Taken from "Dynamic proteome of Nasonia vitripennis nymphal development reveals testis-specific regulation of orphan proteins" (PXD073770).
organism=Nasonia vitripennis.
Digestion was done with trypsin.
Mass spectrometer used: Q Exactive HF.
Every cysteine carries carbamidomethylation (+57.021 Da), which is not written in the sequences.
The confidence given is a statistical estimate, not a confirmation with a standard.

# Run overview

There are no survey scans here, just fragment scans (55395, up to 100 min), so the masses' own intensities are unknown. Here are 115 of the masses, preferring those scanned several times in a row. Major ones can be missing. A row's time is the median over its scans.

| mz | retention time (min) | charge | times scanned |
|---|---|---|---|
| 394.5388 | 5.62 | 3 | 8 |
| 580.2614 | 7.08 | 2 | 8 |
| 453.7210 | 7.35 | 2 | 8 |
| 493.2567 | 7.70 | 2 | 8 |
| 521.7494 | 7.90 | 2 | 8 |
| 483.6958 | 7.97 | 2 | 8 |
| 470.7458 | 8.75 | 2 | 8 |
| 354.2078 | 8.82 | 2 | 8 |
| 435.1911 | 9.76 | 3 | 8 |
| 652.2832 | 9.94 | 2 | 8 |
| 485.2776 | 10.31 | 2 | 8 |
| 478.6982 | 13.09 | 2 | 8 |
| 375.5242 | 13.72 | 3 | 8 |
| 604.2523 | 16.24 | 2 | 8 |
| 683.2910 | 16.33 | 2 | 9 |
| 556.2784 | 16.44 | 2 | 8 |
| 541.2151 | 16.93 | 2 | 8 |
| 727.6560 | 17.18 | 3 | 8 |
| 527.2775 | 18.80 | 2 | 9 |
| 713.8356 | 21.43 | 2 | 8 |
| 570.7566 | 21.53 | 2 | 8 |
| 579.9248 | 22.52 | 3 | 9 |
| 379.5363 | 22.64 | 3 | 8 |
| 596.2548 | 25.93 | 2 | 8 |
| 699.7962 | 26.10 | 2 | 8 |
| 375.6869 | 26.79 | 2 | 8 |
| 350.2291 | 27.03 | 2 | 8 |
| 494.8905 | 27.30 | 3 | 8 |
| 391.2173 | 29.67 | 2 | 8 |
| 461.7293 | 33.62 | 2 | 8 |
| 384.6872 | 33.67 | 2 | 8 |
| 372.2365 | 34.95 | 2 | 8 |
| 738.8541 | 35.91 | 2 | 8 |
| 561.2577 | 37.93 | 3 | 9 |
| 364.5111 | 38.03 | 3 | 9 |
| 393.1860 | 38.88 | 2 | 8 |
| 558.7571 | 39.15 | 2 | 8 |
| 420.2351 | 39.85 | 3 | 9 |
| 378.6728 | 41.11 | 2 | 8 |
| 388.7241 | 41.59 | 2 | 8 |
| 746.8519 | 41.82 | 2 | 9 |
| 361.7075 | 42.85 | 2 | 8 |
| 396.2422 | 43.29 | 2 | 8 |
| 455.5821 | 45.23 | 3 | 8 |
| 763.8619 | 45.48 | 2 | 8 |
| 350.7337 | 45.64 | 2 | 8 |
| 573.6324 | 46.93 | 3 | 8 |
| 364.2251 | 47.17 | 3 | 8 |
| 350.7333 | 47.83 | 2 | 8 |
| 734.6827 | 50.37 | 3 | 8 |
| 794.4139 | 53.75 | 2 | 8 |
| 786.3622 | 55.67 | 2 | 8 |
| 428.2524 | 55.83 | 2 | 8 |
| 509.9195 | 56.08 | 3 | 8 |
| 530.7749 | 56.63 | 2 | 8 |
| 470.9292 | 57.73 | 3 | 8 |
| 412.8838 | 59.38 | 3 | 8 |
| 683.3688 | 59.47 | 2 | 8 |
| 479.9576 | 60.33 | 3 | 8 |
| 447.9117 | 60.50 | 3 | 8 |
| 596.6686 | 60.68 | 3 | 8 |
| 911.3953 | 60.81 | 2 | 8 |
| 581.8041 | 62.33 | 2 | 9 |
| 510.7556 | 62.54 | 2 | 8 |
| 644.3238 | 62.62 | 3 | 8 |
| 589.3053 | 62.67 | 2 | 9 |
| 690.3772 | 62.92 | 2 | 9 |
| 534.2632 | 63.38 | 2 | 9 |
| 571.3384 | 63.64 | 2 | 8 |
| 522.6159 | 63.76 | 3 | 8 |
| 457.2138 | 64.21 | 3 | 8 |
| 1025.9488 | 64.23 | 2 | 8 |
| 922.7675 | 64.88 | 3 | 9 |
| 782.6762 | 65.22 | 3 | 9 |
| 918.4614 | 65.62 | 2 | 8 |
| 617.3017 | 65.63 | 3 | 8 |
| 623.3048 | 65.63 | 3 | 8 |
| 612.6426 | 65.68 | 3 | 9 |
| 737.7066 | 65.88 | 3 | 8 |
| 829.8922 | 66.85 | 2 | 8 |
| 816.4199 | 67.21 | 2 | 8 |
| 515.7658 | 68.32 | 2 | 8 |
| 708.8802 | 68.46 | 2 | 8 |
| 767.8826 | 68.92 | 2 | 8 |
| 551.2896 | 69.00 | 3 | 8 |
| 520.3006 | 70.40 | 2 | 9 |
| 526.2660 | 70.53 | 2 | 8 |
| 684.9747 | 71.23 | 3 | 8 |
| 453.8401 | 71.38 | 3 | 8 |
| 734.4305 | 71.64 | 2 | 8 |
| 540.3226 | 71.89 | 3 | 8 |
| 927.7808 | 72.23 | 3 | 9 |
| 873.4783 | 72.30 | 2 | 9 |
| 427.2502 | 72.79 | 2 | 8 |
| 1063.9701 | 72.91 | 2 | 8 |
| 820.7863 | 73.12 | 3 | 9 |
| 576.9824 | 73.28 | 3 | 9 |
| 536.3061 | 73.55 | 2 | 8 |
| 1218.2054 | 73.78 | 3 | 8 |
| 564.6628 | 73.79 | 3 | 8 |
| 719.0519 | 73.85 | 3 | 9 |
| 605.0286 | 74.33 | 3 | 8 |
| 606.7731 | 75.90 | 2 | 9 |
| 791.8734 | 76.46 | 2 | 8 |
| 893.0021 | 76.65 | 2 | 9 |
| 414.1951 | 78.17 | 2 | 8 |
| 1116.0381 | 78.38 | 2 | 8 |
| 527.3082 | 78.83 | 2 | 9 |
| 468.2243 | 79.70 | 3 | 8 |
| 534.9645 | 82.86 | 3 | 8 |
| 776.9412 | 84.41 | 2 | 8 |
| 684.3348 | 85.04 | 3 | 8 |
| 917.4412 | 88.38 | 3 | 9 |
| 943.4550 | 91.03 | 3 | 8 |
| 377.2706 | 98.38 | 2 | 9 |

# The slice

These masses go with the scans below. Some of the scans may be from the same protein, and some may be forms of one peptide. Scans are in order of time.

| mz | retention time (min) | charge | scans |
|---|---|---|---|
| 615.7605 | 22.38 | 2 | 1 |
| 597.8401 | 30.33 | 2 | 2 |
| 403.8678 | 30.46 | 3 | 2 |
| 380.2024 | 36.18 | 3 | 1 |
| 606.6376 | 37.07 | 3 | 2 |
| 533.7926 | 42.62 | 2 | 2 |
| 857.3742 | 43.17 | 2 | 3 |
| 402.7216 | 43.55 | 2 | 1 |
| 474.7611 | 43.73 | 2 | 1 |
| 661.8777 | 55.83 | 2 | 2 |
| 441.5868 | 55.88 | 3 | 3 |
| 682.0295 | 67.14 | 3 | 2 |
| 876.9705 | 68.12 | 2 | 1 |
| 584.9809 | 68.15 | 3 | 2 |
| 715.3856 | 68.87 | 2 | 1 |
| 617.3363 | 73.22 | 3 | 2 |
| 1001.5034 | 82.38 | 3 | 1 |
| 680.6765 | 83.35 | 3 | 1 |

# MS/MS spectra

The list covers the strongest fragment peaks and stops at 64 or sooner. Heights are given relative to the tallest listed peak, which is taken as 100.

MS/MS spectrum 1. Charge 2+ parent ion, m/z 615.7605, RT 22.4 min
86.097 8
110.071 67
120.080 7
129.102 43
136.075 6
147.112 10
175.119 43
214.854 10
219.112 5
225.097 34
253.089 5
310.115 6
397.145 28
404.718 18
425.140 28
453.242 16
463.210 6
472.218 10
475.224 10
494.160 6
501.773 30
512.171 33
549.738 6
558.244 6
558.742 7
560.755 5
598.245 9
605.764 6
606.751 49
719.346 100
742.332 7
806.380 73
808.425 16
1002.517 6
Proposed sequence: DGDHSPFGQDR (confidence 99%)
Source protein: Bacterial surface antigen (D15) domain-containing protein (A0A7M7GK82)
Explained peaks:
86.097 8 none
110.071 67 immonium H
120.080 7 immonium F
129.102 43 none
136.075 6 none
147.112 10 none
175.119 43 y1
214.854 10 none
219.112 5 none
225.097 34 HS internal
253.089 5 none
310.115 6 GDH internal
397.145 28 a4
404.718 18 none
425.140 28 b4
453.242 16 none
463.210 6 y8-H2O(2+)
472.218 10 y8(2+)
475.224 10 y4
494.160 6 b5-H2O
501.773 30 none
512.171 33 b5
549.738 6 y10-NH3(2+)
558.244 6 y10(2+)
558.742 7 y10(2+)+i
560.755 5 none
598.245 9 none
605.764 6 none
606.751 49 parent-H2O(2+)
719.346 100 y6
742.332 7 none
806.380 73 y7
808.425 16 none
1002.517 6 none

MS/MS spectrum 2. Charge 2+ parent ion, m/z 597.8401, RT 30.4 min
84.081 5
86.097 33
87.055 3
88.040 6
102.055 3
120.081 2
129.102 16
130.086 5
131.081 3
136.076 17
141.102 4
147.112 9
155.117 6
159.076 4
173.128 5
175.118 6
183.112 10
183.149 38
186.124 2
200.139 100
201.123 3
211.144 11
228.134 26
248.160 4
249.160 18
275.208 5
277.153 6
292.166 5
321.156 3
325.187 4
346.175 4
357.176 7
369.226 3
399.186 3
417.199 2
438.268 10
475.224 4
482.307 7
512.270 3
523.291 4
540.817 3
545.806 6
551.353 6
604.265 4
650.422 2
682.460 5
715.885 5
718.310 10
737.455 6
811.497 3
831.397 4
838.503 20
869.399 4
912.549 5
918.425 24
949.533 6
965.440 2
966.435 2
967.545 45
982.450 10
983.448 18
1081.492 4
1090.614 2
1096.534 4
Proposed sequence: NIETSVIYKK (confidence 99%)
Source protein: Glycine N-methyltransferase (A0A7M7G6U1)
Explained peaks:
84.081 5 immonium K-NH3
86.097 33 immonium L/I
87.055 3 a1
88.040 6 none
102.055 3 immonium E
120.081 2 none
129.102 16 y1-H2O
130.086 5 y1-NH3
131.081 3 none
136.076 17 immonium Y
141.102 4 none
147.112 9 y1
155.117 6 none
159.076 4 none
173.128 5 none
175.118 6 none
183.112 10 none
183.149 38 none
186.124 2 none
200.139 100 a2
201.123 3 none
211.144 11 none
228.134 26 b2
248.160 4 none
249.160 18 none
275.208 5 y2
277.153 6 none
292.166 5 YK internal
321.156 3 none
325.187 4 none
346.175 4 none
357.176 7 b3
369.226 3 y6(2+)
399.186 3 none
417.199 2 ETSV internal
438.268 10 y3
475.224 4 none
482.307 7 none
512.270 3 none
523.291 4 none
540.817 3 y9(2+)
545.806 6 none
551.353 6 y4
604.265 4 none
650.422 2 y5
682.460 5 none
715.885 5 none
718.310 10 none
737.455 6 y6
811.497 3 none
831.397 4 none
838.503 20 y7
869.399 4 none
912.549 5 none
918.425 24 none
949.533 6 y8-H2O
965.440 2 none
966.435 2 none
967.545 45 y8
982.450 10 none
983.448 18 none
1081.492 4 none
1090.614 2 none
1096.534 4 none
Probably mixed in: IYSINEGNER, charge 2, m/z 597.79; its peaks: 175.118 y1 | 277.153 b2 | 475.224 y4 | 604.265 y5 | 718.310 y6 | 831.397 y7 | 918.425 y8 | 1081.492 y9

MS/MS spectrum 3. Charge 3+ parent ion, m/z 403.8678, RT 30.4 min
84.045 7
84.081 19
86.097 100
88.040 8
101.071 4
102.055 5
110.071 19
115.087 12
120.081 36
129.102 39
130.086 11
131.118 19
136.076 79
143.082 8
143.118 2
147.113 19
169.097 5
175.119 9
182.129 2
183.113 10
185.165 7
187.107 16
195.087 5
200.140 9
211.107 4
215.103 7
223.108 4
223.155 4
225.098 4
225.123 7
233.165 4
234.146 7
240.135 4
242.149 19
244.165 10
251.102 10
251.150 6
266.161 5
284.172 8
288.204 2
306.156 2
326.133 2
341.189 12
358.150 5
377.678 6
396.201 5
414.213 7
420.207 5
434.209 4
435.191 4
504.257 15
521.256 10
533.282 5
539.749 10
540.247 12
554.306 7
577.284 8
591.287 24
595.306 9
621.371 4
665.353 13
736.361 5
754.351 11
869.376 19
Proposed sequence: LQVDYSYGHK (confidence 99%)
Source protein: Bacterial surface antigen (D15) domain-containing protein (A0A7M7GK82)
Explained peaks:
84.045 7 immonium Q-NH3
84.081 19 immonium K-NH3
86.097 100 immonium L/I
88.040 8 immonium D
101.071 4 immonium Q
102.055 5 none
110.071 19 immonium H
115.087 12 none
120.081 36 none
129.102 39 y1-H2O
130.086 11 y1-NH3
131.118 19 none
136.076 79 immonium Y
143.082 8 none
143.118 2 none
147.113 19 y1
169.097 5 none
175.119 9 none
182.129 2 none
183.113 10 none
185.165 7 none
187.107 16 VD-CO internal
195.087 5 GH internal
200.140 9 none
211.107 4 none
215.103 7 VD internal
223.108 4 YS-CO internal
223.155 4 none
225.098 4 none
225.123 7 b2-NH3
233.165 4 none
234.146 7 none
240.135 4 none
242.149 19 b2
244.165 10 none
251.102 10 YS internal
251.150 6 none
266.161 5 y2-H2O
284.172 8 y2
288.204 2 none
306.156 2 none
326.133 2 none
341.189 12 y3
358.150 5 YGH internal
377.678 6 y6(2+)
396.201 5 none
414.213 7 none
420.207 5 none
434.209 4 none
435.191 4 y7(2+)
504.257 15 y4
521.256 10 none
533.282 5 none
539.749 10 y9-H2O(2+)
540.247 12 y9-NH3(2+)
554.306 7 none
577.284 8 none
591.287 24 y5
595.306 9 none
621.371 4 none
665.353 13 none
736.361 5 none
754.351 11 y6
869.376 19 y7

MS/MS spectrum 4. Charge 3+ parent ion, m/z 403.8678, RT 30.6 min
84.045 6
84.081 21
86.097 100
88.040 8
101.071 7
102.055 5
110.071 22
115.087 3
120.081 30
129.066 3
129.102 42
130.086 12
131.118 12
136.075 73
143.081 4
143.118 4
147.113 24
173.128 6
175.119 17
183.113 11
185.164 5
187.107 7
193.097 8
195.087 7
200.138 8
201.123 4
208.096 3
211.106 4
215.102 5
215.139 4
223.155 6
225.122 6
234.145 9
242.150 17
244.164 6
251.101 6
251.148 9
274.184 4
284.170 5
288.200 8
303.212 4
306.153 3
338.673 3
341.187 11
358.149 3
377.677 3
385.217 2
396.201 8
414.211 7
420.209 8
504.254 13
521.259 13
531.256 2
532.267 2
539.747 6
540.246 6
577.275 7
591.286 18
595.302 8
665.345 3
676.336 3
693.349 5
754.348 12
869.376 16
Same precursor as scan 3 and at about the same time. The peaks in common include that scan's y1, y2, y3, y4, y5, y6, y6(2+) and y7.
Proposed sequence: LQVDYSYGHK (confidence 99%)
Source protein: Bacterial surface antigen (D15) domain-containing protein (A0A7M7GK82)
Explained peaks:
84.045 6 immonium Q-NH3
84.081 21 immonium K-NH3
86.097 100 immonium L/I
88.040 8 immonium D
101.071 7 immonium Q
102.055 5 none
110.071 22 immonium H
115.087 3 none
120.081 30 none
129.066 3 none
129.102 42 y1-H2O
130.086 12 y1-NH3
131.118 12 none
136.075 73 immonium Y
143.081 4 none
143.118 4 none
147.113 24 y1
173.128 6 none
175.119 17 none
183.113 11 none
185.164 5 none
187.107 7 VD-CO internal
193.097 8 none
195.087 7 GH internal
200.138 8 none
201.123 4 none
208.096 3 none
211.106 4 none
215.102 5 VD internal
215.139 4 none
223.155 6 none
225.122 6 b2-NH3
234.145 9 none
242.150 17 b2
244.164 6 none
251.101 6 YS internal
251.148 9 none
274.184 4 none
284.170 5 y2
288.200 8 none
303.212 4 none
306.153 3 none
338.673 3 none
341.187 11 y3
358.149 3 YGH internal
377.677 3 y6(2+)
385.217 2 none
396.201 8 none
414.211 7 none
420.209 8 none
504.254 13 y4
521.259 13 none
531.256 2 none
532.267 2 none
539.747 6 y9-H2O(2+)
540.246 6 y9-NH3(2+)
577.275 7 none
591.286 18 y5
595.302 8 none
665.345 3 none
676.336 3 none
693.349 5 none
754.348 12 y6
869.376 16 y7

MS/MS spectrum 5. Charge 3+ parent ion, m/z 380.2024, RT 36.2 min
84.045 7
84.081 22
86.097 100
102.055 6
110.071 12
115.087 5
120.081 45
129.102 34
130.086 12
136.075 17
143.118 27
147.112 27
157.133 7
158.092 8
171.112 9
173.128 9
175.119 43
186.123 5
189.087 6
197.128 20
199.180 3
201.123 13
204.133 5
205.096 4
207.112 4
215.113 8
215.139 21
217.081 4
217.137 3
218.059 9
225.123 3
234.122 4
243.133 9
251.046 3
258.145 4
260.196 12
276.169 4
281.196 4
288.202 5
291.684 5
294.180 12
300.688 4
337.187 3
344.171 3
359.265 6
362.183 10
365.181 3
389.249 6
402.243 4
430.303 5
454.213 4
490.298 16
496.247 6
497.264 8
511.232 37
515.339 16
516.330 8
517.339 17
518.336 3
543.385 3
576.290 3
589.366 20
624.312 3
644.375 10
Proposed sequence: GKLESLGCFK (confidence 99%)
Source protein: Bacterial surface antigen (D15) domain-containing protein (A0A7M7GK82)
Explained peaks:
84.045 7 immonium E-H2O
84.081 22 immonium K-NH3
86.097 100 immonium L/I
102.055 6 immonium E
110.071 12 none
115.087 5 none
120.081 45 immonium F
129.102 34 y1-H2O
130.086 12 y1-NH3
136.075 17 none
143.118 27 none
147.112 27 y1
157.133 7 none
158.092 8 none
171.112 9 none
173.128 9 none
175.119 43 none
186.123 5 b2
189.087 6 none
197.128 20 none
199.180 3 none
201.123 13 none
204.133 5 none
205.096 4 none
207.112 4 none
215.113 8 none
215.139 21 none
217.081 4 none
217.137 3 none
218.059 9 none
225.123 3 none
234.122 4 none
243.133 9 none
251.046 3 none
258.145 4 b5(2+)
260.196 12 none
276.169 4 y2-H2O
281.196 4 b3-H2O
288.202 5 none
291.684 5 none
294.180 12 y2
300.688 4 none
337.187 3 none
344.171 3 none
359.265 6 none
362.183 10 none
365.181 3 none
389.249 6 none
402.243 4 none
430.303 5 none
454.213 4 y3
490.298 16 none
496.247 6 none
497.264 8 none
511.232 37 y4
515.339 16 none
516.330 8 none
517.339 17 none
518.336 3 none
543.385 3 none
576.290 3 none
589.366 20 none
624.312 3 y5
644.375 10 none

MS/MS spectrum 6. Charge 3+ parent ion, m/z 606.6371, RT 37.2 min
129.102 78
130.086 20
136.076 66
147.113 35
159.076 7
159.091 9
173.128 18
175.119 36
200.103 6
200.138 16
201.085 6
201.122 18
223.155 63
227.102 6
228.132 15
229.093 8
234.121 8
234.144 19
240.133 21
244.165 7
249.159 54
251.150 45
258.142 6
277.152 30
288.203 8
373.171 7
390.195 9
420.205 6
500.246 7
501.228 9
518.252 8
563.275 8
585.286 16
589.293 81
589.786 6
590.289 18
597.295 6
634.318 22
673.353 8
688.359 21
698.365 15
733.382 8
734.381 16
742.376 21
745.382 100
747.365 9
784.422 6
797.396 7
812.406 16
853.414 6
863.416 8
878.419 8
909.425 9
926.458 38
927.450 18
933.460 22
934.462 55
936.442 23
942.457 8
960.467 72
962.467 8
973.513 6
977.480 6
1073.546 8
Proposed sequence: KEPETLNNFGVAQQDK (confidence 99%)
Source protein: Bacterial surface antigen (D15) domain-containing protein (A0A7M7GK82)
Explained peaks:
129.102 78 y1-H2O
130.086 20 y1-NH3
136.076 66 none
147.113 35 y1
159.076 7 none
159.091 9 none
173.128 18 none
175.119 36 none
200.103 6 none
200.138 16 none
201.085 6 none
201.122 18 none
223.155 63 none
227.102 6 none
228.132 15 GVA internal
229.093 8 none
234.121 8 none
234.144 19 none
240.133 21 b2-H2O
244.165 7 none
249.159 54 none
251.150 45 none
258.142 6 b2
277.152 30 none
288.203 8 none
373.171 7 y3-NH3
390.195 9 y3
420.205 6 none
500.246 7 y4-H2O
501.228 9 y4-NH3
518.252 8 y4
563.275 8 none
585.286 16 b5
589.293 81 y5
589.786 6 none
590.289 18 none
597.295 6 none
634.318 22 none
673.353 8 none
688.359 21 y6
698.365 15 b6
733.382 8 none
734.381 16 none
742.376 21 none
745.382 100 y7
747.365 9 none
784.422 6 a7
797.396 7 none
812.406 16 b7
853.414 6 none
863.416 8 none
878.419 8 none
909.425 9 b8-NH3
926.458 38 b8
927.450 18 none
933.460 22 none
934.462 55 none
936.442 23 none
942.457 8 none
960.467 72 none
962.467 8 none
973.513 6 none
977.480 6 none
1073.546 8 b9

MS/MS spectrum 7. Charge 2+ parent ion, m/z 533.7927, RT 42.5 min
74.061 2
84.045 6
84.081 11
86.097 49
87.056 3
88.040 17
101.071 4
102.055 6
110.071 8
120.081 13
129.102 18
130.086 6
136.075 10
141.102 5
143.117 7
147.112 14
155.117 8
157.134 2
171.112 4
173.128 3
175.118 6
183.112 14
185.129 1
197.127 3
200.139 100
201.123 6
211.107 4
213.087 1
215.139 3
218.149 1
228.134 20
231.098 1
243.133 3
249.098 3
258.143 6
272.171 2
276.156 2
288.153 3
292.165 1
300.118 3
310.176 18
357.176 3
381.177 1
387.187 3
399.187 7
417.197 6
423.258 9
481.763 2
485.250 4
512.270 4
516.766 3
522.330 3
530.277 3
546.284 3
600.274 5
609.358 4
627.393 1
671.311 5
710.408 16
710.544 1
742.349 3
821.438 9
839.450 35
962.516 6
Relative to scan 2, this peptide measures about 128.09 Da lighter. The peaks in common include scan 2's b2, b3 and y1. Moved by the same mass: that scan's y3 to 310.176 (y2 here), y4 to 423.258 (y3 here), y5 to 522.330 (y4 here), y6 to 609.358 (y5 here), y7 to 710.408 (y6 here).
Proposed sequence: NIETSVIYK (confidence 99%)
Source protein: Glycine N-methyltransferase (A0A7M7G6U1)
Explained peaks:
74.061 2 immonium T
84.045 6 immonium E-H2O
84.081 11 immonium K-NH3
86.097 49 immonium L/I
87.056 3 a1
88.040 17 none
101.071 4 none
102.055 6 immonium E
110.071 8 none
120.081 13 none
129.102 18 y1-H2O
130.086 6 y1-NH3
136.075 10 immonium Y
141.102 5 none
143.117 7 none
147.112 14 y1
155.117 8 none
157.134 2 none
171.112 4 none
173.128 3 none
175.118 6 none
183.112 14 none
185.129 1 none
197.127 3 none
200.139 100 a2
201.123 6 none
211.107 4 b2-NH3
213.087 1 ET-H2O internal
215.139 3 IE-CO internal
218.149 1 none
228.134 20 b2
231.098 1 ET internal
243.133 3 IE internal
249.098 3 none
258.143 6 none
272.171 2 none
276.156 2 none
288.153 3 TSV internal
292.165 1 y2-H2O
300.118 3 none
310.176 18 y2
357.176 3 b3
381.177 1 none
387.187 3 none
399.187 7 none
417.197 6 ETSV internal
423.258 9 y3
481.763 2 none
485.250 4 none
512.270 4 none
516.766 3 none
522.330 3 y4
530.277 3 none
546.284 3 none
600.274 5 none
609.358 4 y5
627.393 1 none
671.311 5 none
710.408 16 y6
710.544 1 none
742.349 3 none
821.438 9 y7-H2O
839.450 35 y7
962.516 6 none
Probably mixed in: AVQHYEQAADYFR, charge 3, m/z 533.25; its peaks: 171.112 b2 | 175.118 y1 | 485.250 y3 | 600.274 y4 | 671.311 y5 | 742.349 y6

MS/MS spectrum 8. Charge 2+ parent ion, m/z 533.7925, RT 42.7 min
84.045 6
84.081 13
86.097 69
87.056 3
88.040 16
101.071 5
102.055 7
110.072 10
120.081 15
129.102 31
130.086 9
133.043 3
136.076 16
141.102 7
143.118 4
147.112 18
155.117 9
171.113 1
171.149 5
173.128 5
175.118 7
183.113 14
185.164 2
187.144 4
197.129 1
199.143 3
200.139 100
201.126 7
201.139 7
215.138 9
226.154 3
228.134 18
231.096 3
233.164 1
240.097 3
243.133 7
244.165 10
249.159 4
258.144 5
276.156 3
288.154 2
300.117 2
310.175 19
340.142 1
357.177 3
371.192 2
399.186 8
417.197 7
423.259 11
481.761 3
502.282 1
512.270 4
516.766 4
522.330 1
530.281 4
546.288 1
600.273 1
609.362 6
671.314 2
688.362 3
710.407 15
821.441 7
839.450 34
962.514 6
Same precursor as scan 7 and at about the same time. The peaks in common include that scan's b3, y1, y2, y3, y4, y5, y6 and y7.
Proposed sequence: NIETSVIYK (confidence 99%)
Source protein: Glycine N-methyltransferase (A0A7M7G6U1)
Explained peaks:
84.045 6 immonium E-H2O
84.081 13 immonium K-NH3
86.097 69 immonium L/I
87.056 3 a1
88.040 16 none
101.071 5 none
102.055 7 immonium E
110.072 10 none
120.081 15 none
129.102 31 y1-H2O
130.086 9 y1-NH3
133.043 3 none
136.076 16 immonium Y
141.102 7 none
143.118 4 none
147.112 18 y1
155.117 9 none
171.113 1 none
171.149 5 none
173.128 5 none
175.118 7 none
183.113 14 none
185.164 2 none
187.144 4 none
197.129 1 none
199.143 3 none
200.139 100 a2
201.126 7 none
201.139 7 none
215.138 9 IE-CO internal
226.154 3 none
228.134 18 b2
231.096 3 ET internal
233.164 1 none
240.097 3 none
243.133 7 IE internal
244.165 10 none
249.159 4 none
258.144 5 none
276.156 3 none
288.154 2 TSV internal
300.117 2 none
310.175 19 y2
340.142 1 none
357.177 3 b3
371.192 2 none
399.186 8 none
417.197 7 ETSV internal
423.259 11 y3
481.761 3 none
502.282 1 none
512.270 4 none
516.766 4 none
522.330 1 y4
530.281 4 none
546.288 1 none
600.273 1 none
609.362 6 y5
671.314 2 none
688.362 3 none
710.407 15 y6
821.441 7 y7-H2O
839.450 34 y7
962.514 6 none

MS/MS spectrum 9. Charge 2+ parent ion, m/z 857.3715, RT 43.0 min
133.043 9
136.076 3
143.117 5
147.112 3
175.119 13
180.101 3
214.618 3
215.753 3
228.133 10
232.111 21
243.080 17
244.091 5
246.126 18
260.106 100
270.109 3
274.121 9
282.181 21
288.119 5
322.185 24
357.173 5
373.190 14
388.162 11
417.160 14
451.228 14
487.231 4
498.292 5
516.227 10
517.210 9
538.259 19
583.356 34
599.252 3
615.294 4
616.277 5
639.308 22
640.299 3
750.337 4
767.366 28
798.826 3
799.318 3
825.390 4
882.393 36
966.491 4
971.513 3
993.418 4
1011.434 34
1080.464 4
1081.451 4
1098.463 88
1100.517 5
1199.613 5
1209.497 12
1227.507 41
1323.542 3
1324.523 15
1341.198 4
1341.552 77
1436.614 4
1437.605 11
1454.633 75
Proposed sequence: VCLNESEDQTSEFR (confidence 99%)
Source protein: Glycine N-methyltransferase (A0A7M7G6U1)
Explained peaks:
133.043 9 immonium C(cam)
136.076 3 none
143.117 5 none
147.112 3 none
175.119 13 y1
180.101 3 none
214.618 3 none
215.753 3 none
228.133 10 LN internal
232.111 21 a2
243.080 17 none
244.091 5 NE internal
246.126 18 CL-CO internal
260.106 100 b2
270.109 3 none
274.121 9 CL internal
282.181 21 none
288.119 5 none
322.185 24 y2
357.173 5 LNE internal
373.190 14 b3
388.162 11 CLN internal
417.160 14 none
451.228 14 y3
487.231 4 b4
498.292 5 none
516.227 10 none
517.210 9 CLNE internal
538.259 19 y4
583.356 34 none
599.252 3 b5-NH3
615.294 4 none
616.277 5 b5
639.308 22 y5
640.299 3 none
750.337 4 y6-NH3
767.366 28 y6
798.826 3 y13-H2O(2+)
799.318 3 y13-NH3(2+)
825.390 4 none
882.393 36 y7
966.491 4 none
971.513 3 none
993.418 4 y8-H2O
1011.434 34 y8
1080.464 4 y9-H2O
1081.451 4 none
1098.463 88 y9
1100.517 5 none
1199.613 5 none
1209.497 12 y10-H2O
1227.507 41 y10
1323.542 3 y11-H2O
1324.523 15 y11-NH3
1341.198 4 none
1341.552 77 y11
1436.614 4 y12-H2O
1437.605 11 y12-NH3
1454.633 75 y12

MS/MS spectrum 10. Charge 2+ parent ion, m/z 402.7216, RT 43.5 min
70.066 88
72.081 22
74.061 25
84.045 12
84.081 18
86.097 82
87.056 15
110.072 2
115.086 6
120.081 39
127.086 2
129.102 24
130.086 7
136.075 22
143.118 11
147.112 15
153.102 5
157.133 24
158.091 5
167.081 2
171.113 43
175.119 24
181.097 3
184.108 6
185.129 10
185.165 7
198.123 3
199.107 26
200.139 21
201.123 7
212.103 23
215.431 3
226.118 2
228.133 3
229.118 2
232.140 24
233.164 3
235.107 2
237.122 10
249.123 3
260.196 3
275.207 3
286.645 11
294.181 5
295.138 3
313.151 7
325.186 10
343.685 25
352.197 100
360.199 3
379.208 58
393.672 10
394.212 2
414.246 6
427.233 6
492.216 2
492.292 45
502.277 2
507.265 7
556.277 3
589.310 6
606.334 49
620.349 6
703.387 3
Proposed sequence: TPNLFGR (confidence 99%)
Source protein: Bacterial surface antigen (D15) domain-containing protein (A0A7M7GK82)
Explained peaks:
70.066 88 immonium P
72.081 22 none
74.061 25 a1
84.045 12 none
84.081 18 none
86.097 82 immonium L/I
87.056 15 immonium N
110.072 2 none
115.086 6 none
120.081 39 immonium F
127.086 2 none
129.102 24 none
130.086 7 none
136.075 22 none
143.118 11 none
147.112 15 none
153.102 5 none
157.133 24 none
158.091 5 y1-NH3
167.081 2 none
171.113 43 a2
175.119 24 y1
181.097 3 b2-H2O
184.108 6 PN-CO internal
185.129 10 none
185.165 7 none
198.123 3 none
199.107 26 b2
200.139 21 NL-CO internal
201.123 7 none
212.103 23 PN internal
215.431 3 none
226.118 2 none
228.133 3 NL internal
229.118 2 none
232.140 24 y2
233.164 3 none
235.107 2 none
237.122 10 none
249.123 3 none
260.196 3 none
275.207 3 none
286.645 11 none
294.181 5 none
295.138 3 b3-H2O
313.151 7 b3
325.186 10 PNL internal
343.685 25 y6-NH3(2+)
352.197 100 y6(2+)
360.199 3 none
379.208 58 y3
393.672 10 none
394.212 2 none
414.246 6 none
427.233 6 none
492.216 2 none
492.292 45 y4
502.277 2 none
507.265 7 none
556.277 3 b5-NH3
589.310 6 y5-NH3
606.334 49 y5
620.349 6 none
703.387 3 y6

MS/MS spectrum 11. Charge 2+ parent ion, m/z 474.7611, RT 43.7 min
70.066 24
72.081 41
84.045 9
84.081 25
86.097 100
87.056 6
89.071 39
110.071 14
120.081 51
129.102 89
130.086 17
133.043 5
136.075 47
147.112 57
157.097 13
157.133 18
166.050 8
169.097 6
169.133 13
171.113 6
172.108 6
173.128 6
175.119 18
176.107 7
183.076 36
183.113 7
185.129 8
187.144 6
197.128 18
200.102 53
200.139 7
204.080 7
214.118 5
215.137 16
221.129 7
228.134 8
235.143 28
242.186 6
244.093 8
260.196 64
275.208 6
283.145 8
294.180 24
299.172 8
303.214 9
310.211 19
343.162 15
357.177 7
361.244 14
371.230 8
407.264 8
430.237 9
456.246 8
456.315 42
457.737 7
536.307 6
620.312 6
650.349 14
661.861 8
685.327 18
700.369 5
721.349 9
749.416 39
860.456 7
Proposed sequence: AQVNELFK (confidence 99%)
Source protein: Bacterial surface antigen (D15) domain-containing protein (A0A7M7GK82)
Explained peaks:
70.066 24 none
72.081 41 immonium V
84.045 9 immonium E-H2O
84.081 25 immonium K-NH3
86.097 100 immonium L/I
87.056 6 immonium N
89.071 39 none
110.071 14 none
120.081 51 immonium F
129.102 89 y1-H2O
130.086 17 y1-NH3
133.043 5 none
136.075 47 none
147.112 57 y1
157.097 13 none
157.133 18 none
166.050 8 none
169.097 6 none
169.133 13 none
171.113 6 none
172.108 6 a2
173.128 6 none
175.119 18 none
176.107 7 none
183.076 36 b2-NH3
183.113 7 none
185.129 8 none
187.144 6 none
197.128 18 none
200.102 53 b2
200.139 7 none
204.080 7 none
214.118 5 none
215.137 16 none
221.129 7 none
228.134 8 none
235.143 28 none
242.186 6 none
244.093 8 none
260.196 64 none
275.208 6 none
283.145 8 none
294.180 24 y2
299.172 8 b3
303.214 9 none
310.211 19 none
343.162 15 VNE internal
357.177 7 NEL internal
361.244 14 none
371.230 8 none
407.264 8 y3
430.237 9 y7-H2O(2+)
456.246 8 VNEL internal
456.315 42 none
457.737 7 none
536.307 6 y4
620.312 6 none
650.349 14 y5
661.861 8 none
685.327 18 none
700.369 5 none
721.349 9 none
749.416 39 y6
860.456 7 y7-NH3

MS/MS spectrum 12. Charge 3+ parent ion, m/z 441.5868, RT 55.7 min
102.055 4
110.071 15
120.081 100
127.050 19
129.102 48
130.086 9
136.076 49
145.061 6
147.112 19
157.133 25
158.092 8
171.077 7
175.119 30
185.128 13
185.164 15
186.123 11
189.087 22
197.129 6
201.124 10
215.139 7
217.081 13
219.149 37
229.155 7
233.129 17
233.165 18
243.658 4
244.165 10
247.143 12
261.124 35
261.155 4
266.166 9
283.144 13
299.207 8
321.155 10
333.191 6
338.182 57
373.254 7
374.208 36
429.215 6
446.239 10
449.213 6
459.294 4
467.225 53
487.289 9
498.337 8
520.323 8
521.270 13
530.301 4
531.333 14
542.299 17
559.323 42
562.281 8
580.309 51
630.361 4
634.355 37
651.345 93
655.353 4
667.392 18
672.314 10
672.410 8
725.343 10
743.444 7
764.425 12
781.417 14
Proposed sequence: GKPYLIALEYR (confidence 98%)
Source protein: Glycine N-methyltransferase (A0A7M7G6U1)
Explained peaks:
102.055 4 immonium E
110.071 15 none
120.081 100 none
127.050 19 none
129.102 48 none
130.086 9 none
136.076 49 immonium Y
145.061 6 none
147.112 19 none
157.133 25 IA-CO internal
158.092 8 y1-NH3
171.077 7 none
175.119 30 y1
185.128 13 IA internal
185.164 15 none
186.123 11 b2
189.087 22 none
197.129 6 none
201.124 10 none
215.139 7 none
217.081 13 none
219.149 37 none
229.155 7 none
233.129 17 PY-CO internal
233.165 18 none
243.658 4 none
244.165 10 none
247.143 12 none
261.124 35 PY internal
261.155 4 none
266.166 9 none
283.144 13 none
299.207 8 none
321.155 10 y2-NH3
333.191 6 none
338.182 57 y2
373.254 7 none
374.208 36 y6-NH3(2+)
429.215 6 b4-NH3
446.239 10 b4
449.213 6 y3-H2O
459.294 4 none
467.225 53 y3
487.289 9 PYLI internal
498.337 8 none
520.323 8 none
521.270 13 none
530.301 4 none
531.333 14 none
542.299 17 b5-NH3
559.323 42 b5
562.281 8 none
580.309 51 y4
630.361 4 none
634.355 37 none
651.345 93 y5
655.353 4 none
667.392 18 none
672.314 10 none
672.410 8 b6
725.343 10 none
743.444 7 b7
764.425 12 y6
781.417 14 none

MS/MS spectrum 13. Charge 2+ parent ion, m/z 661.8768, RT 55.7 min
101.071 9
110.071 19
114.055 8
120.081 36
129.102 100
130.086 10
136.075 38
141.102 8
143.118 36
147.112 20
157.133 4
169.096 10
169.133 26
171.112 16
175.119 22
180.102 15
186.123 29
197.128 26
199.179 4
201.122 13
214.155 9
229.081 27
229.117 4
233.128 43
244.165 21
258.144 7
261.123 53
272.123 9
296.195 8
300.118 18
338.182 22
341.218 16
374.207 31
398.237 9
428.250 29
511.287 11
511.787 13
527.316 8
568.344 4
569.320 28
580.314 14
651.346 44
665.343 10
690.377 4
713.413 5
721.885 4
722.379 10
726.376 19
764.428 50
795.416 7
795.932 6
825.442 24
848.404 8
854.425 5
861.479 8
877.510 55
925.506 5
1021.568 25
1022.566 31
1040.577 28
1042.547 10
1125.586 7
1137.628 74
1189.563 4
Same neutral mass as scan 12, at another charge and at about the same time. Recurring here: scan 12's b2, y1, y2, y4, y5 and y6.
Proposed sequence: GKPYLIALEYR (confidence 99%)
Source protein: Glycine N-methyltransferase (A0A7M7G6U1)
Explained peaks:
101.071 9 none
110.071 19 none
114.055 8 none
120.081 36 none
129.102 100 none
130.086 10 none
136.075 38 immonium Y
141.102 8 none
143.118 36 none
147.112 20 none
157.133 4 none
169.096 10 b2-NH3
169.133 26 none
171.112 16 none
175.119 22 y1
180.102 15 none
186.123 29 b2
197.128 26 none
199.179 4 none
201.122 13 none
214.155 9 none
229.081 27 none
229.117 4 none
233.128 43 none
244.165 21 none
258.144 7 none
261.123 53 none
272.123 9 none
296.195 8 none
300.118 18 none
338.182 22 y2
341.218 16 none
374.207 31 y6-NH3(2+)
398.237 9 none
428.250 29 none
511.287 11 none
511.787 13 y8-H2O(2+)
527.316 8 none
568.344 4 none
569.320 28 y9(2+)
580.314 14 y4
651.346 44 y5
665.343 10 none
690.377 4 none
713.413 5 none
721.885 4 none
722.379 10 none
726.376 19 none
764.428 50 y6
795.416 7 none
795.932 6 none
825.442 24 none
848.404 8 none
854.425 5 none
861.479 8 none
877.510 55 y7
925.506 5 none
1021.568 25 none
1022.566 31 y8-H2O
1040.577 28 y8
1042.547 10 none
1125.586 7 none
1137.628 74 y9
1189.563 4 none

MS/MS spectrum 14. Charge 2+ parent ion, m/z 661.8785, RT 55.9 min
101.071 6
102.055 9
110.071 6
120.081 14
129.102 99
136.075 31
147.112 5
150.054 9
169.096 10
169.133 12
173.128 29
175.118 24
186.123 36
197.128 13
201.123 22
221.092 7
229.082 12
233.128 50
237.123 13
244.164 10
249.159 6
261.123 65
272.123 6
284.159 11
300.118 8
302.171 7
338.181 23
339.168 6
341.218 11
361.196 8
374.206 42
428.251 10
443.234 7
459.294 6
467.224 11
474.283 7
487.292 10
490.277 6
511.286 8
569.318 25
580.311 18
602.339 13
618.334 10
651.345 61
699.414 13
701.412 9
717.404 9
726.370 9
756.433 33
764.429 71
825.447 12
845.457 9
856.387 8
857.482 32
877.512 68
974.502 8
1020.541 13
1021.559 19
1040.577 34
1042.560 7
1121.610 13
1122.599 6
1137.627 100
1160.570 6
Same precursor as scan 13 and at about the same time. Recurring here: that scan's y2, y4, y5, y6, y7, y8, y9 and y9(2+).
Proposed sequence: GKPYLIALEYR (confidence 99%)
Source protein: Glycine N-methyltransferase (A0A7M7G6U1)
Explained peaks:
101.071 6 none
102.055 9 immonium E
110.071 6 none
120.081 14 none
129.102 99 none
136.075 31 immonium Y
147.112 5 none
150.054 9 none
169.096 10 b2-NH3
169.133 12 none
173.128 29 none
175.118 24 y1
186.123 36 b2
197.128 13 none
201.123 22 none
221.092 7 none
229.082 12 none
233.128 50 PY-CO internal
237.123 13 none
244.164 10 none
249.159 6 none
261.123 65 PY internal
272.123 6 none
284.159 11 none
300.118 8 none
302.171 7 none
338.181 23 y2
339.168 6 none
341.218 11 none
361.196 8 none
374.206 42 y6-NH3(2+)
428.251 10 none
443.234 7 none
459.294 6 none
467.224 11 y3
474.283 7 none
487.292 10 PYLI internal
490.277 6 none
511.286 8 none
569.318 25 y9(2+)
580.311 18 y4
602.339 13 none
618.334 10 none
651.345 61 y5
699.414 13 none
701.412 9 none
717.404 9 none
726.370 9 none
756.433 33 none
764.429 71 y6
825.447 12 none
845.457 9 none
856.387 8 none
857.482 32 none
877.512 68 y7
974.502 8 none
1020.541 13 none
1021.559 19 none
1040.577 34 y8
1042.560 7 none
1121.610 13 none
1122.599 6 none
1137.627 100 y9
1160.570 6 none
Probably mixed in: SLTYTGPINSLR, charge 2, m/z 661.36; its peaks: 201.123 b2 | 302.171 b3 | 699.414 y6 | 756.433 y7 | 857.482 y8 | 1020.541 y9

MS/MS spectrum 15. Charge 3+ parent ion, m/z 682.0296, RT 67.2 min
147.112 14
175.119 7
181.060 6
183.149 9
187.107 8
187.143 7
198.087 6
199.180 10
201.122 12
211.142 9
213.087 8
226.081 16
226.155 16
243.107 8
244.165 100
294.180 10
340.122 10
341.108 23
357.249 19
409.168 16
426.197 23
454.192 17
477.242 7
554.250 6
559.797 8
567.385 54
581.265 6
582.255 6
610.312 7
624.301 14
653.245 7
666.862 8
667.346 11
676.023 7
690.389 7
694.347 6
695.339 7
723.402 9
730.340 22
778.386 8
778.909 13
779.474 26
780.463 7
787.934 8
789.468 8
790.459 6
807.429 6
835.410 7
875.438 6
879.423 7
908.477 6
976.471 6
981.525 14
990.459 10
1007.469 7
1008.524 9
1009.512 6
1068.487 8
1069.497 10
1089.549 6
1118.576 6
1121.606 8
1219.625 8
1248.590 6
Proposed sequence: QNDIQLLTHSDPDPILPK (confidence 99%)
Source protein: GCS light chain (100120263, A0A7M7G4I6)
Explained peaks:
147.112 14 y1
175.119 7 none
181.060 6 none
183.149 9 PI-CO internal
187.107 8 none
187.143 7 none
198.087 6 none
199.180 10 none
201.122 12 none
211.142 9 PI internal
213.087 8 DP internal
226.081 16 b2-NH3
226.155 16 y2-H2O
243.107 8 b2
244.165 100 y2
294.180 10 none
340.122 10 b3-H2O
341.108 23 b3-NH3
357.249 19 y3
409.168 16 none
426.197 23 none
454.192 17 b4-NH3
477.242 7 none
554.250 6 none
559.797 8 y10(2+)
567.385 54 y5
581.265 6 b5-H2O
582.255 6 b5-NH3
610.312 7 y11(2+)
624.301 14 b11-H2O(2+)
653.245 7 none
666.862 8 y12(2+)
667.346 11 none
676.023 7 parent-H2O(3+)
690.389 7 none
694.347 6 b6-H2O
695.339 7 b6-NH3
723.402 9 y13(2+)
730.340 22 b13-H2O(2+)
778.386 8 none
778.909 13 y14-NH3(2+)
779.474 26 y7
780.463 7 none
787.934 8 none
789.468 8 none
790.459 6 none
807.429 6 b7-H2O
835.410 7 b15-H2O(2+)
875.438 6 none
879.423 7 none
908.477 6 b8-H2O
976.471 6 none
981.525 14 y9
990.459 10 none
1007.469 7 none
1008.524 9 none
1009.512 6 none
1068.487 8 none
1069.497 10 none
1089.549 6 none
1118.576 6 y10
1121.606 8 none
1219.625 8 y11
1248.590 6 b11-NH3

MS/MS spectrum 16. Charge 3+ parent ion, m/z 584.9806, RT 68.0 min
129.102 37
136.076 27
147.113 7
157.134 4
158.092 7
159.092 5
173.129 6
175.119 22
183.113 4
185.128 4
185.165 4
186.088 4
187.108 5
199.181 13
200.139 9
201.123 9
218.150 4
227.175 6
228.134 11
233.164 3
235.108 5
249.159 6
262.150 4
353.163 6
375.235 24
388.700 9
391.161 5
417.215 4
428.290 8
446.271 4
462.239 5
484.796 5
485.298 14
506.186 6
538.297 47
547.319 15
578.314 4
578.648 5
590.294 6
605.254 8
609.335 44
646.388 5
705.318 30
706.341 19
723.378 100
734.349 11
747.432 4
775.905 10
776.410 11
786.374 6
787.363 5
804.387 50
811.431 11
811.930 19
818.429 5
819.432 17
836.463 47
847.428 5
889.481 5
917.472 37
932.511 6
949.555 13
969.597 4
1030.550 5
Proposed sequence: AKDFQDVIINAYTVR (confidence 98%)
Source protein: Bacterial surface antigen (D15) domain-containing protein (A0A7M7GK82)
Explained peaks:
129.102 37 none
136.076 27 immonium Y
147.113 7 none
157.134 4 none
158.092 7 y1-NH3
159.092 5 none
173.129 6 TV-CO internal
175.119 22 y1
183.113 4 b2-NH3
185.128 4 none
185.165 4 none
186.088 4 NA internal
187.108 5 none
199.181 13 II-CO internal
200.139 9 b2
201.123 9 TV internal
218.150 4 none
227.175 6 II internal
228.134 11 IN internal
233.164 3 none
235.108 5 AY internal
249.159 6 none
262.150 4 none
353.163 6 b6(2+)
375.235 24 y3
388.700 9 none
391.161 5 DFQ internal
417.215 4 none
428.290 8 none
446.271 4 none
462.239 5 b4
484.796 5 none
485.298 14 none
506.186 6 DFQD internal
538.297 47 y4
547.319 15 none
578.314 4 none
578.648 5 none
590.294 6 b5
605.254 8 none
609.335 44 y5
646.388 5 none
705.318 30 b6
706.341 19 none
723.378 100 y6
734.349 11 none
747.432 4 none
775.905 10 none
776.410 11 none
786.374 6 b7-H2O
787.363 5 b7-NH3
804.387 50 b7
811.431 11 none
811.930 19 none
818.429 5 none
819.432 17 y7-NH3
836.463 47 y7
847.428 5 none
889.481 5 a8
917.472 37 b8
932.511 6 y8-NH3
949.555 13 none
969.597 4 none
1030.550 5 b9

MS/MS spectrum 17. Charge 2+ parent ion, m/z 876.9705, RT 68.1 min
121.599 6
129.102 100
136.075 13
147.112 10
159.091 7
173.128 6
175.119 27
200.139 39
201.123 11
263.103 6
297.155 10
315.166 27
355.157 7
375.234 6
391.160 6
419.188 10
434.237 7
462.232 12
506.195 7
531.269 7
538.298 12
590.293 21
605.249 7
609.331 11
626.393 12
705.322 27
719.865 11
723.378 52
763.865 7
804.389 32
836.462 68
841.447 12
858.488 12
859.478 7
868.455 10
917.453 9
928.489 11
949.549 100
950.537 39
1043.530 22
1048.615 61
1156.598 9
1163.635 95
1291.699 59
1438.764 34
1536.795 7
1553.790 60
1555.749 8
Same neutral mass as scan 16, at another charge and at about the same time. Recurring here: scan 16's b6, b7, y1, y3, y4, y5, y6 and y7.
Proposed sequence: AKDFQDVIINAYTVR (confidence 99%)
Source protein: Bacterial surface antigen (D15) domain-containing protein (A0A7M7GK82)
Explained peaks:
121.599 6 none
129.102 100 none
136.075 13 immonium Y
147.112 10 none
159.091 7 none
173.128 6 TV-CO internal
175.119 27 y1
200.139 39 b2
201.123 11 TV internal
263.103 6 DF internal
297.155 10 b3-H2O
315.166 27 b3
355.157 7 none
375.234 6 y3
391.160 6 DFQ internal
419.188 10 none
434.237 7 a4
462.232 12 b4
506.195 7 none
531.269 7 none
538.298 12 y4
590.293 21 b5
605.249 7 none
609.331 11 y5
626.393 12 none
705.322 27 b6
719.865 11 none
723.378 52 y6
763.865 7 none
804.389 32 b7
836.462 68 y7
841.447 12 y14(2+)
858.488 12 none
859.478 7 none
868.455 10 parent-NH3(2+)
917.453 9 none
928.489 11 none
949.549 100 y8
950.537 39 none
1043.530 22 none
1048.615 61 y9
1156.598 9 none
1163.635 95 y10
1291.699 59 y11
1438.764 34 y12
1536.795 7 none
1553.790 60 y13
1555.749 8 none

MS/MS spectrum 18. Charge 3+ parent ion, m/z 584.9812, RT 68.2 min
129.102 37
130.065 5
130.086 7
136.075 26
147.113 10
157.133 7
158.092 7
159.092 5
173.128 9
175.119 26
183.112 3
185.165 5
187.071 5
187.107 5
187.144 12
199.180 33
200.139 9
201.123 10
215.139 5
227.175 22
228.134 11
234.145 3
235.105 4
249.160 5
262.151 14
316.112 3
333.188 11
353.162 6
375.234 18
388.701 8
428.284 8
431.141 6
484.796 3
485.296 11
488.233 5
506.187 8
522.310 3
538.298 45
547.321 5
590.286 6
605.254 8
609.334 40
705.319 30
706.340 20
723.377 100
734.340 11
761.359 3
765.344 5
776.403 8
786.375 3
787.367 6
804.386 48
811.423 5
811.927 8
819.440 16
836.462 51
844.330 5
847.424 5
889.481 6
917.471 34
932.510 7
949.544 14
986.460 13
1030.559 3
The same precursor as scan 16 and at about the same time. Recurring here: scan 16's b8, b9, y1, y3, y4, y5, y6 and y7.
Proposed sequence: AKDFQDVIINAYTVR (confidence 98%)
Source protein: Bacterial surface antigen (D15) domain-containing protein (A0A7M7GK82)
Explained peaks:
129.102 37 none
130.065 5 none
130.086 7 none
136.075 26 immonium Y
147.113 10 none
157.133 7 none
158.092 7 y1-NH3
159.092 5 none
173.128 9 TV-CO internal
175.119 26 y1
183.112 3 b2-NH3
185.165 5 none
187.071 5 none
187.107 5 none
187.144 12 none
199.180 33 II-CO internal
200.139 9 b2
201.123 10 TV internal
215.139 5 none
227.175 22 II internal
228.134 11 IN internal
234.145 3 none
235.105 4 AY internal
249.160 5 none
262.151 14 none
316.112 3 none
333.188 11 none
353.162 6 b6(2+)
375.234 18 y3
388.701 8 none
428.284 8 none
431.141 6 none
484.796 3 none
485.296 11 none
488.233 5 none
506.187 8 DFQD internal
522.310 3 none
538.298 45 y4
547.321 5 none
590.286 6 b5
605.254 8 none
609.334 40 y5
705.319 30 b6
706.340 20 none
723.377 100 y6
734.340 11 none
761.359 3 none
765.344 5 none
776.403 8 none
786.375 3 b7-H2O
787.367 6 b7-NH3
804.386 48 b7
811.423 5 none
811.927 8 none
819.440 16 y7-NH3
836.462 51 y7
844.330 5 none
847.424 5 none
889.481 6 a8
917.471 34 b8
932.510 7 y8-NH3
949.544 14 y8
986.460 13 none
1030.559 3 b9

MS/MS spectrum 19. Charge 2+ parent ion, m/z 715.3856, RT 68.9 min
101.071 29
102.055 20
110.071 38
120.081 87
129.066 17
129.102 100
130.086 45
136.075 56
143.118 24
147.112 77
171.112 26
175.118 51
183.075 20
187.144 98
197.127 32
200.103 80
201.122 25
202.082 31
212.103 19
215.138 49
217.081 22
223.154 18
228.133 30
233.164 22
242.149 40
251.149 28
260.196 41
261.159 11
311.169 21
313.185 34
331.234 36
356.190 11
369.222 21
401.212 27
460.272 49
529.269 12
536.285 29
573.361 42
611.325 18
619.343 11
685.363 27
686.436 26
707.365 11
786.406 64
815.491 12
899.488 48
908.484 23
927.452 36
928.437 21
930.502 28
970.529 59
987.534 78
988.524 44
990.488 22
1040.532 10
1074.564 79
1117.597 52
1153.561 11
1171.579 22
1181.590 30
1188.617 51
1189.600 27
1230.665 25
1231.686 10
Proposed sequence: AGLNSGDELIEAIK (confidence 90%)
Source protein: GCS light chain (100120263, A0A7M7G4I6)
Explained peaks:
101.071 29 a2
102.055 20 immonium E
110.071 38 none
120.081 87 none
129.066 17 b2
129.102 100 y1-H2O
130.086 45 y1-NH3
136.075 56 none
143.118 24 none
147.112 77 y1
171.112 26 none
175.118 51 none
183.075 20 none
187.144 98 none
197.127 32 none
200.103 80 none
201.122 25 none
202.082 31 none
212.103 19 none
215.138 49 none
217.081 22 none
223.154 18 none
228.133 30 none
233.164 22 none
242.149 40 b3
251.149 28 none
260.196 41 y2
261.159 11 none
311.169 21 none
313.185 34 none
331.234 36 y3
356.190 11 b4
369.222 21 none
401.212 27 none
460.272 49 y4
529.269 12 y10-NH3(2+)
536.285 29 none
573.361 42 y5
611.325 18 none
619.343 11 none
685.363 27 none
686.436 26 y6
707.365 11 none
786.406 64 none
815.491 12 y7
899.488 48 none
908.484 23 none
927.452 36 none
928.437 21 none
930.502 28 y8
970.529 59 none
987.534 78 y9
988.524 44 none
990.488 22 none
1040.532 10 none
1074.564 79 y10
1117.597 52 none
1153.561 11 none
1171.579 22 y11-NH3
1181.590 30 none
1188.617 51 y11
1189.600 27 none
1230.665 25 none
1231.686 10 none
Probably mixed in: AQLFALTGVQPER, charge 2, m/z 715.39; its peaks: 175.118 y1 | 200.103 b2 | 313.185 b3 | 401.212 y3 | 685.363 y6 | 786.406 y7 | 899.488 y8 | 970.529 y9 | 1117.597 y10

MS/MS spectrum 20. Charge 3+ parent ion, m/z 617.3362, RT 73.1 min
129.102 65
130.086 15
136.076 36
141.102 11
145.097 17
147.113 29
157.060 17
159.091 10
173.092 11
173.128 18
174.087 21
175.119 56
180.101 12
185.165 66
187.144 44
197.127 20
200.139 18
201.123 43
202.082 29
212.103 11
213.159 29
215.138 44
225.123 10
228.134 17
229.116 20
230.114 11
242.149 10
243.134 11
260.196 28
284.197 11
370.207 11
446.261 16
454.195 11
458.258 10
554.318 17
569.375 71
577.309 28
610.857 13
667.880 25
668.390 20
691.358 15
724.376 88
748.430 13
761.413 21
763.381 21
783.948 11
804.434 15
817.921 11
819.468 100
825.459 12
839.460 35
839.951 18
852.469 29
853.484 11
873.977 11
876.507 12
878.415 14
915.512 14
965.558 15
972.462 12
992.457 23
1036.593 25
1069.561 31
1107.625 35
Proposed sequence: NSSNINIAAIKPFFTGR (confidence 98%)
Source protein: Bacterial surface antigen (D15) domain-containing protein (A0A7M7GK82)
Explained peaks:
129.102 65 none
130.086 15 none
136.076 36 none
141.102 11 none
145.097 17 none
147.113 29 none
157.060 17 none
159.091 10 none
173.092 11 none
173.128 18 none
174.087 21 a2
175.119 56 y1
180.101 12 none
185.165 66 none
187.144 44 none
197.127 20 none
200.139 18 none
201.123 43 none
202.082 29 b2
212.103 11 none
213.159 29 none
215.138 44 none
225.123 10 none
228.134 17 none
229.116 20 none
230.114 11 none
242.149 10 none
243.134 11 none
260.196 28 none
284.197 11 none
370.207 11 NIAA internal
446.261 16 none
454.195 11 none
458.258 10 none
554.318 17 y10(2+)
569.375 71 none
577.309 28 none
610.857 13 y11(2+)
667.880 25 y12(2+)
668.390 20 none
691.358 15 none
724.376 88 y6
748.430 13 none
761.413 21 none
763.381 21 none
783.948 11 none
804.434 15 none
817.921 11 none
819.468 100 none
825.459 12 none
839.460 35 none
839.951 18 none
852.469 29 y7
853.484 11 none
873.977 11 none
876.507 12 none
878.415 14 none
915.512 14 none
965.558 15 y8
972.462 12 none
992.457 23 none
1036.593 25 y9
1069.561 31 none
1107.625 35 y10

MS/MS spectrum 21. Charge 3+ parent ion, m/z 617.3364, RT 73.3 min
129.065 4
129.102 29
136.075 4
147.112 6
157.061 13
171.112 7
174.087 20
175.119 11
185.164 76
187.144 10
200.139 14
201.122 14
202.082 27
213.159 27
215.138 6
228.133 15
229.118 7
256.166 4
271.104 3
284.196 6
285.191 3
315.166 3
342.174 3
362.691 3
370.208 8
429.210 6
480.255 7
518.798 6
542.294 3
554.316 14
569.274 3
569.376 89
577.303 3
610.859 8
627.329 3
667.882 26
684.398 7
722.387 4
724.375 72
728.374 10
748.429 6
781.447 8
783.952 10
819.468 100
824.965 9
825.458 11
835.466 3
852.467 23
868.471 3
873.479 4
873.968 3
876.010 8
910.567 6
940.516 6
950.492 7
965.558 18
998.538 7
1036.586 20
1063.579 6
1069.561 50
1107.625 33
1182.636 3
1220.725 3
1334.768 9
The same precursor as scan 20 and at about the same time. Shared peaks include scan 20's y6, y7, y8, y9, y10, y10(2+), y11(2+) and y12(2+).
Proposed sequence: NSSNINIAAIKPFFTGR (confidence 99%)
Source protein: Bacterial surface antigen (D15) domain-containing protein (A0A7M7GK82)
Explained peaks:
129.065 4 none
129.102 29 none
136.075 4 none
147.112 6 none
157.061 13 none
171.112 7 none
174.087 20 a2
175.119 11 y1
185.164 76 none
187.144 10 none
200.139 14 none
201.122 14 none
202.082 27 b2
213.159 27 none
215.138 6 none
228.133 15 none
229.118 7 none
256.166 4 IAA internal
271.104 3 b3-H2O
284.196 6 none
285.191 3 none
315.166 3 SNI internal
342.174 3 NIN internal
362.691 3 y6(2+)
370.208 8 NIAA internal
429.210 6 SNIN internal
480.255 7 y4
518.798 6 y9(2+)
542.294 3 none
554.316 14 y10(2+)
569.274 3 none
569.376 89 none
577.303 3 none
610.859 8 y11(2+)
627.329 3 y5
667.882 26 y12(2+)
684.398 7 none
722.387 4 none
724.375 72 y6
728.374 10 none
748.429 6 none
781.447 8 y14(2+)
783.952 10 none
819.468 100 none
824.965 9 y15(2+)
825.458 11 none
835.466 3 none
852.467 23 y7
868.471 3 y16(2+)
873.479 4 none
873.968 3 none
876.010 8 none
910.567 6 none
940.516 6 none
950.492 7 none
965.558 18 y8
998.538 7 b10
1036.586 20 y9
1063.579 6 none
1069.561 50 none
1107.625 33 y10
1182.636 3 none
1220.725 3 y11
1334.768 9 y12

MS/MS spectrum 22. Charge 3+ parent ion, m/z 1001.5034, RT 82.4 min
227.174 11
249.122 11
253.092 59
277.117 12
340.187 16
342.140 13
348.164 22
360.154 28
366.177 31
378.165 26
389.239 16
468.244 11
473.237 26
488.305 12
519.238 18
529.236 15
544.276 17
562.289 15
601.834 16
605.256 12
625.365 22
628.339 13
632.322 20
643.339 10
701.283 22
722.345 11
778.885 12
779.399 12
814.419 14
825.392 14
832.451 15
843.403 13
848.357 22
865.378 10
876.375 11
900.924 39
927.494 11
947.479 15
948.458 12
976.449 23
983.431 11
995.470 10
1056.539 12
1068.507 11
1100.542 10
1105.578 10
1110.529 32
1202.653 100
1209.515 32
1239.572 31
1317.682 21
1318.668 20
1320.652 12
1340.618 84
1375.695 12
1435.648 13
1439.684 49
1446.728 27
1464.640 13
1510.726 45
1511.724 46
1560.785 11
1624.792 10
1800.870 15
Proposed sequence: HDIYGDFKPLEQIEDPGFYIHVLEK (confidence 99%)
Source protein: Glycine N-methyltransferase (A0A7M7G6U1)
Explained peaks:
227.174 11 none
249.122 11 none
253.092 59 b2
277.117 12 none
340.187 16 PLE internal
342.140 13 b6-H2O(2+)
348.164 22 b3-H2O
360.154 28 none
366.177 31 b3
378.165 26 none
389.239 16 y3
468.244 11 PLEQ internal
473.237 26 none
488.305 12 y4
519.238 18 none
529.236 15 b4
544.276 17 none
562.289 15 none
601.834 16 y10(2+)
605.256 12 none
625.365 22 y5
628.339 13 none
632.322 20 none
643.339 10 none
701.283 22 b6
722.345 11 b12(2+)
778.885 12 b13(2+)
779.399 12 none
814.419 14 none
825.392 14 none
832.451 15 none
843.403 13 b14(2+)
848.357 22 b7
865.378 10 none
876.375 11 none
900.924 39 b15(2+)
927.494 11 none
947.479 15 none
948.458 12 a8
976.449 23 b8
983.431 11 none
995.470 10 none
1056.539 12 none
1068.507 11 none
1100.542 10 none
1105.578 10 none
1110.529 32 none
1202.653 100 y10
1209.515 32 none
1239.572 31 none
1317.682 21 y11
1318.668 20 none
1320.652 12 none
1340.618 84 none
1375.695 12 y23(2+)
1435.648 13 none
1439.684 49 none
1446.728 27 y12
1464.640 13 none
1510.726 45 none
1511.724 46 none
1560.785 11 none
1624.792 10 none
1800.870 15 none

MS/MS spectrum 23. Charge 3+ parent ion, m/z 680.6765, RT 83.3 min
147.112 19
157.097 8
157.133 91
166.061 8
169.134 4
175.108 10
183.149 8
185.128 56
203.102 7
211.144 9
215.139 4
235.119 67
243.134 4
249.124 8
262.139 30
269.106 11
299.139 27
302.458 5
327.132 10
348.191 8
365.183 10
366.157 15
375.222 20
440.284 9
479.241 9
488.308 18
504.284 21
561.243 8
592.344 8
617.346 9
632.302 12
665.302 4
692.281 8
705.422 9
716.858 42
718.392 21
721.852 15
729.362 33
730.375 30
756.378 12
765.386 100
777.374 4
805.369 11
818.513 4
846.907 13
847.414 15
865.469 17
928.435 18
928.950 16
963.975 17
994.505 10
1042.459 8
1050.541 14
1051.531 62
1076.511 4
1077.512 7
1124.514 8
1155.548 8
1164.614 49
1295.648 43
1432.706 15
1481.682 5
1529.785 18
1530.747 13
Proposed sequence: LAYYPHMLGEFTELLDK (confidence 99%)
Source protein: Glycine N-methyltransferase (A0A7M7G6U1)
Explained peaks:
147.112 19 y1
157.097 8 none
157.133 91 a2
166.061 8 none
169.134 4 none
175.108 10 none
183.149 8 none
185.128 56 b2
203.102 7 none
211.144 9 none
215.139 4 EL-CO internal
235.119 67 PH internal
243.134 4 EL internal
249.124 8 FT internal
262.139 30 y2
269.106 11 HM internal
299.139 27 YY-CO internal
302.458 5 none
327.132 10 YY internal
348.191 8 b3
365.183 10 none
366.157 15 PHM internal
375.222 20 y3
440.284 9 none
479.241 9 PHML internal
488.308 18 y4
504.284 21 none
561.243 8 YYPH internal
592.344 8 none
617.346 9 y5
632.302 12 none
665.302 4 PHMLGE internal
692.281 8 none
705.422 9 none
716.858 42 y12(2+)
718.392 21 y6
721.852 15 none
729.362 33 none
730.375 30 none
756.378 12 y13-H2O(2+)
765.386 100 y13(2+)
777.374 4 none
805.369 11 none
818.513 4 none
846.907 13 y14(2+)
847.414 15 y14(2+)+i
865.469 17 y7
928.435 18 y15(2+)
928.950 16 none
963.975 17 y16(2+)
994.505 10 y8
1042.459 8 none
1050.541 14 none
1051.531 62 y9
1076.511 4 none
1077.512 7 none
1124.514 8 none
1155.548 8 none
1164.614 49 y10
1295.648 43 y11
1432.706 15 y12
1481.682 5 none
1529.785 18 y13
1530.747 13 none

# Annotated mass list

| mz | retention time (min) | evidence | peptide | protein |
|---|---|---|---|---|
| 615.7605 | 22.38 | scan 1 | DGDHSPFGQDR | Bacterial surface antigen (D15) domain-containing protein (A0A7M7GK82) |
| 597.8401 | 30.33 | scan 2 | NIETSVIYKK | Glycine N-methyltransferase (A0A7M7G6U1) |
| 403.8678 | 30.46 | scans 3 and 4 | LQVDYSYGHK | Bacterial surface antigen (D15) domain-containing protein (A0A7M7GK82) |
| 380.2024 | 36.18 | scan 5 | GKLESLGCFK | Bacterial surface antigen (D15) domain-containing protein (A0A7M7GK82) |
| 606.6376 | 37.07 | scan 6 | KEPETLNNFGVAQQDK | Bacterial surface antigen (D15) domain-containing protein (A0A7M7GK82) |
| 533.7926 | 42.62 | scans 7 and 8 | NIETSVIYK | Glycine N-methyltransferase (A0A7M7G6U1) |
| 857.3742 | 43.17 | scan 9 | VCLNESEDQTSEFR | Glycine N-methyltransferase (A0A7M7G6U1) |
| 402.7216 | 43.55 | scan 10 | TPNLFGR | Bacterial surface antigen (D15) domain-containing protein (A0A7M7GK82) |
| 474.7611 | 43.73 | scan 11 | AQVNELFK | Bacterial surface antigen (D15) domain-containing protein (A0A7M7GK82) |
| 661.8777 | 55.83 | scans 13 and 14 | GKPYLIALEYR | Glycine N-methyltransferase (A0A7M7G6U1) |
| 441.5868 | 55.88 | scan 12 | GKPYLIALEYR | Glycine N-methyltransferase (A0A7M7G6U1) |
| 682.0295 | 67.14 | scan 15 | QNDIQLLTHSDPDPILPK | GCS light chain (A0A7M7G4I6) |
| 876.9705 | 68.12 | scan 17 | AKDFQDVIINAYTVR | Bacterial surface antigen (D15) domain-containing protein (A0A7M7GK82) |
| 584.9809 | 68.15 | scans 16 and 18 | AKDFQDVIINAYTVR | Bacterial surface antigen (D15) domain-containing protein (A0A7M7GK82) |
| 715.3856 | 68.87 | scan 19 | AGLNSGDELIEAIK | GCS light chain (A0A7M7G4I6) |
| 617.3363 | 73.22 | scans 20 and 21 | NSSNINIAAIKPFFTGR | Bacterial surface antigen (D15) domain-containing protein (A0A7M7GK82) |
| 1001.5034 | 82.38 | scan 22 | HDIYGDFKPLEQIEDPGFYIHVLEK | Glycine N-methyltransferase (A0A7M7G6U1) |
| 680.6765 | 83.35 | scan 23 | LAYYPHMLGEFTELLDK | Glycine N-methyltransferase (A0A7M7G6U1) |

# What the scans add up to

- Scans 1, 3, 4, 5, 6, 10, 11, 16, 17, 18, 20 and 21: 8 peptides of Bacterial surface antigen (D15) domain-containing protein (A0A7M7GK82). These scans cover residues 7-22, 33-43, 83-115, 167-173 and 177-203 of its 492 residues.
- Scans 2, 7, 8, 9, 12, 13, 14, 22 and 23: 6 peptides of Glycine N-methyltransferase (A0A7M7G6U1). These scans cover residues 217-268 and 276-300 of its 302 residues.
- Scans 15 and 19: 2 peptides of GCS light chain (100120263, A0A7M7G4I6). These scans cover residues 23-36 and 181-198 of its 240 residues.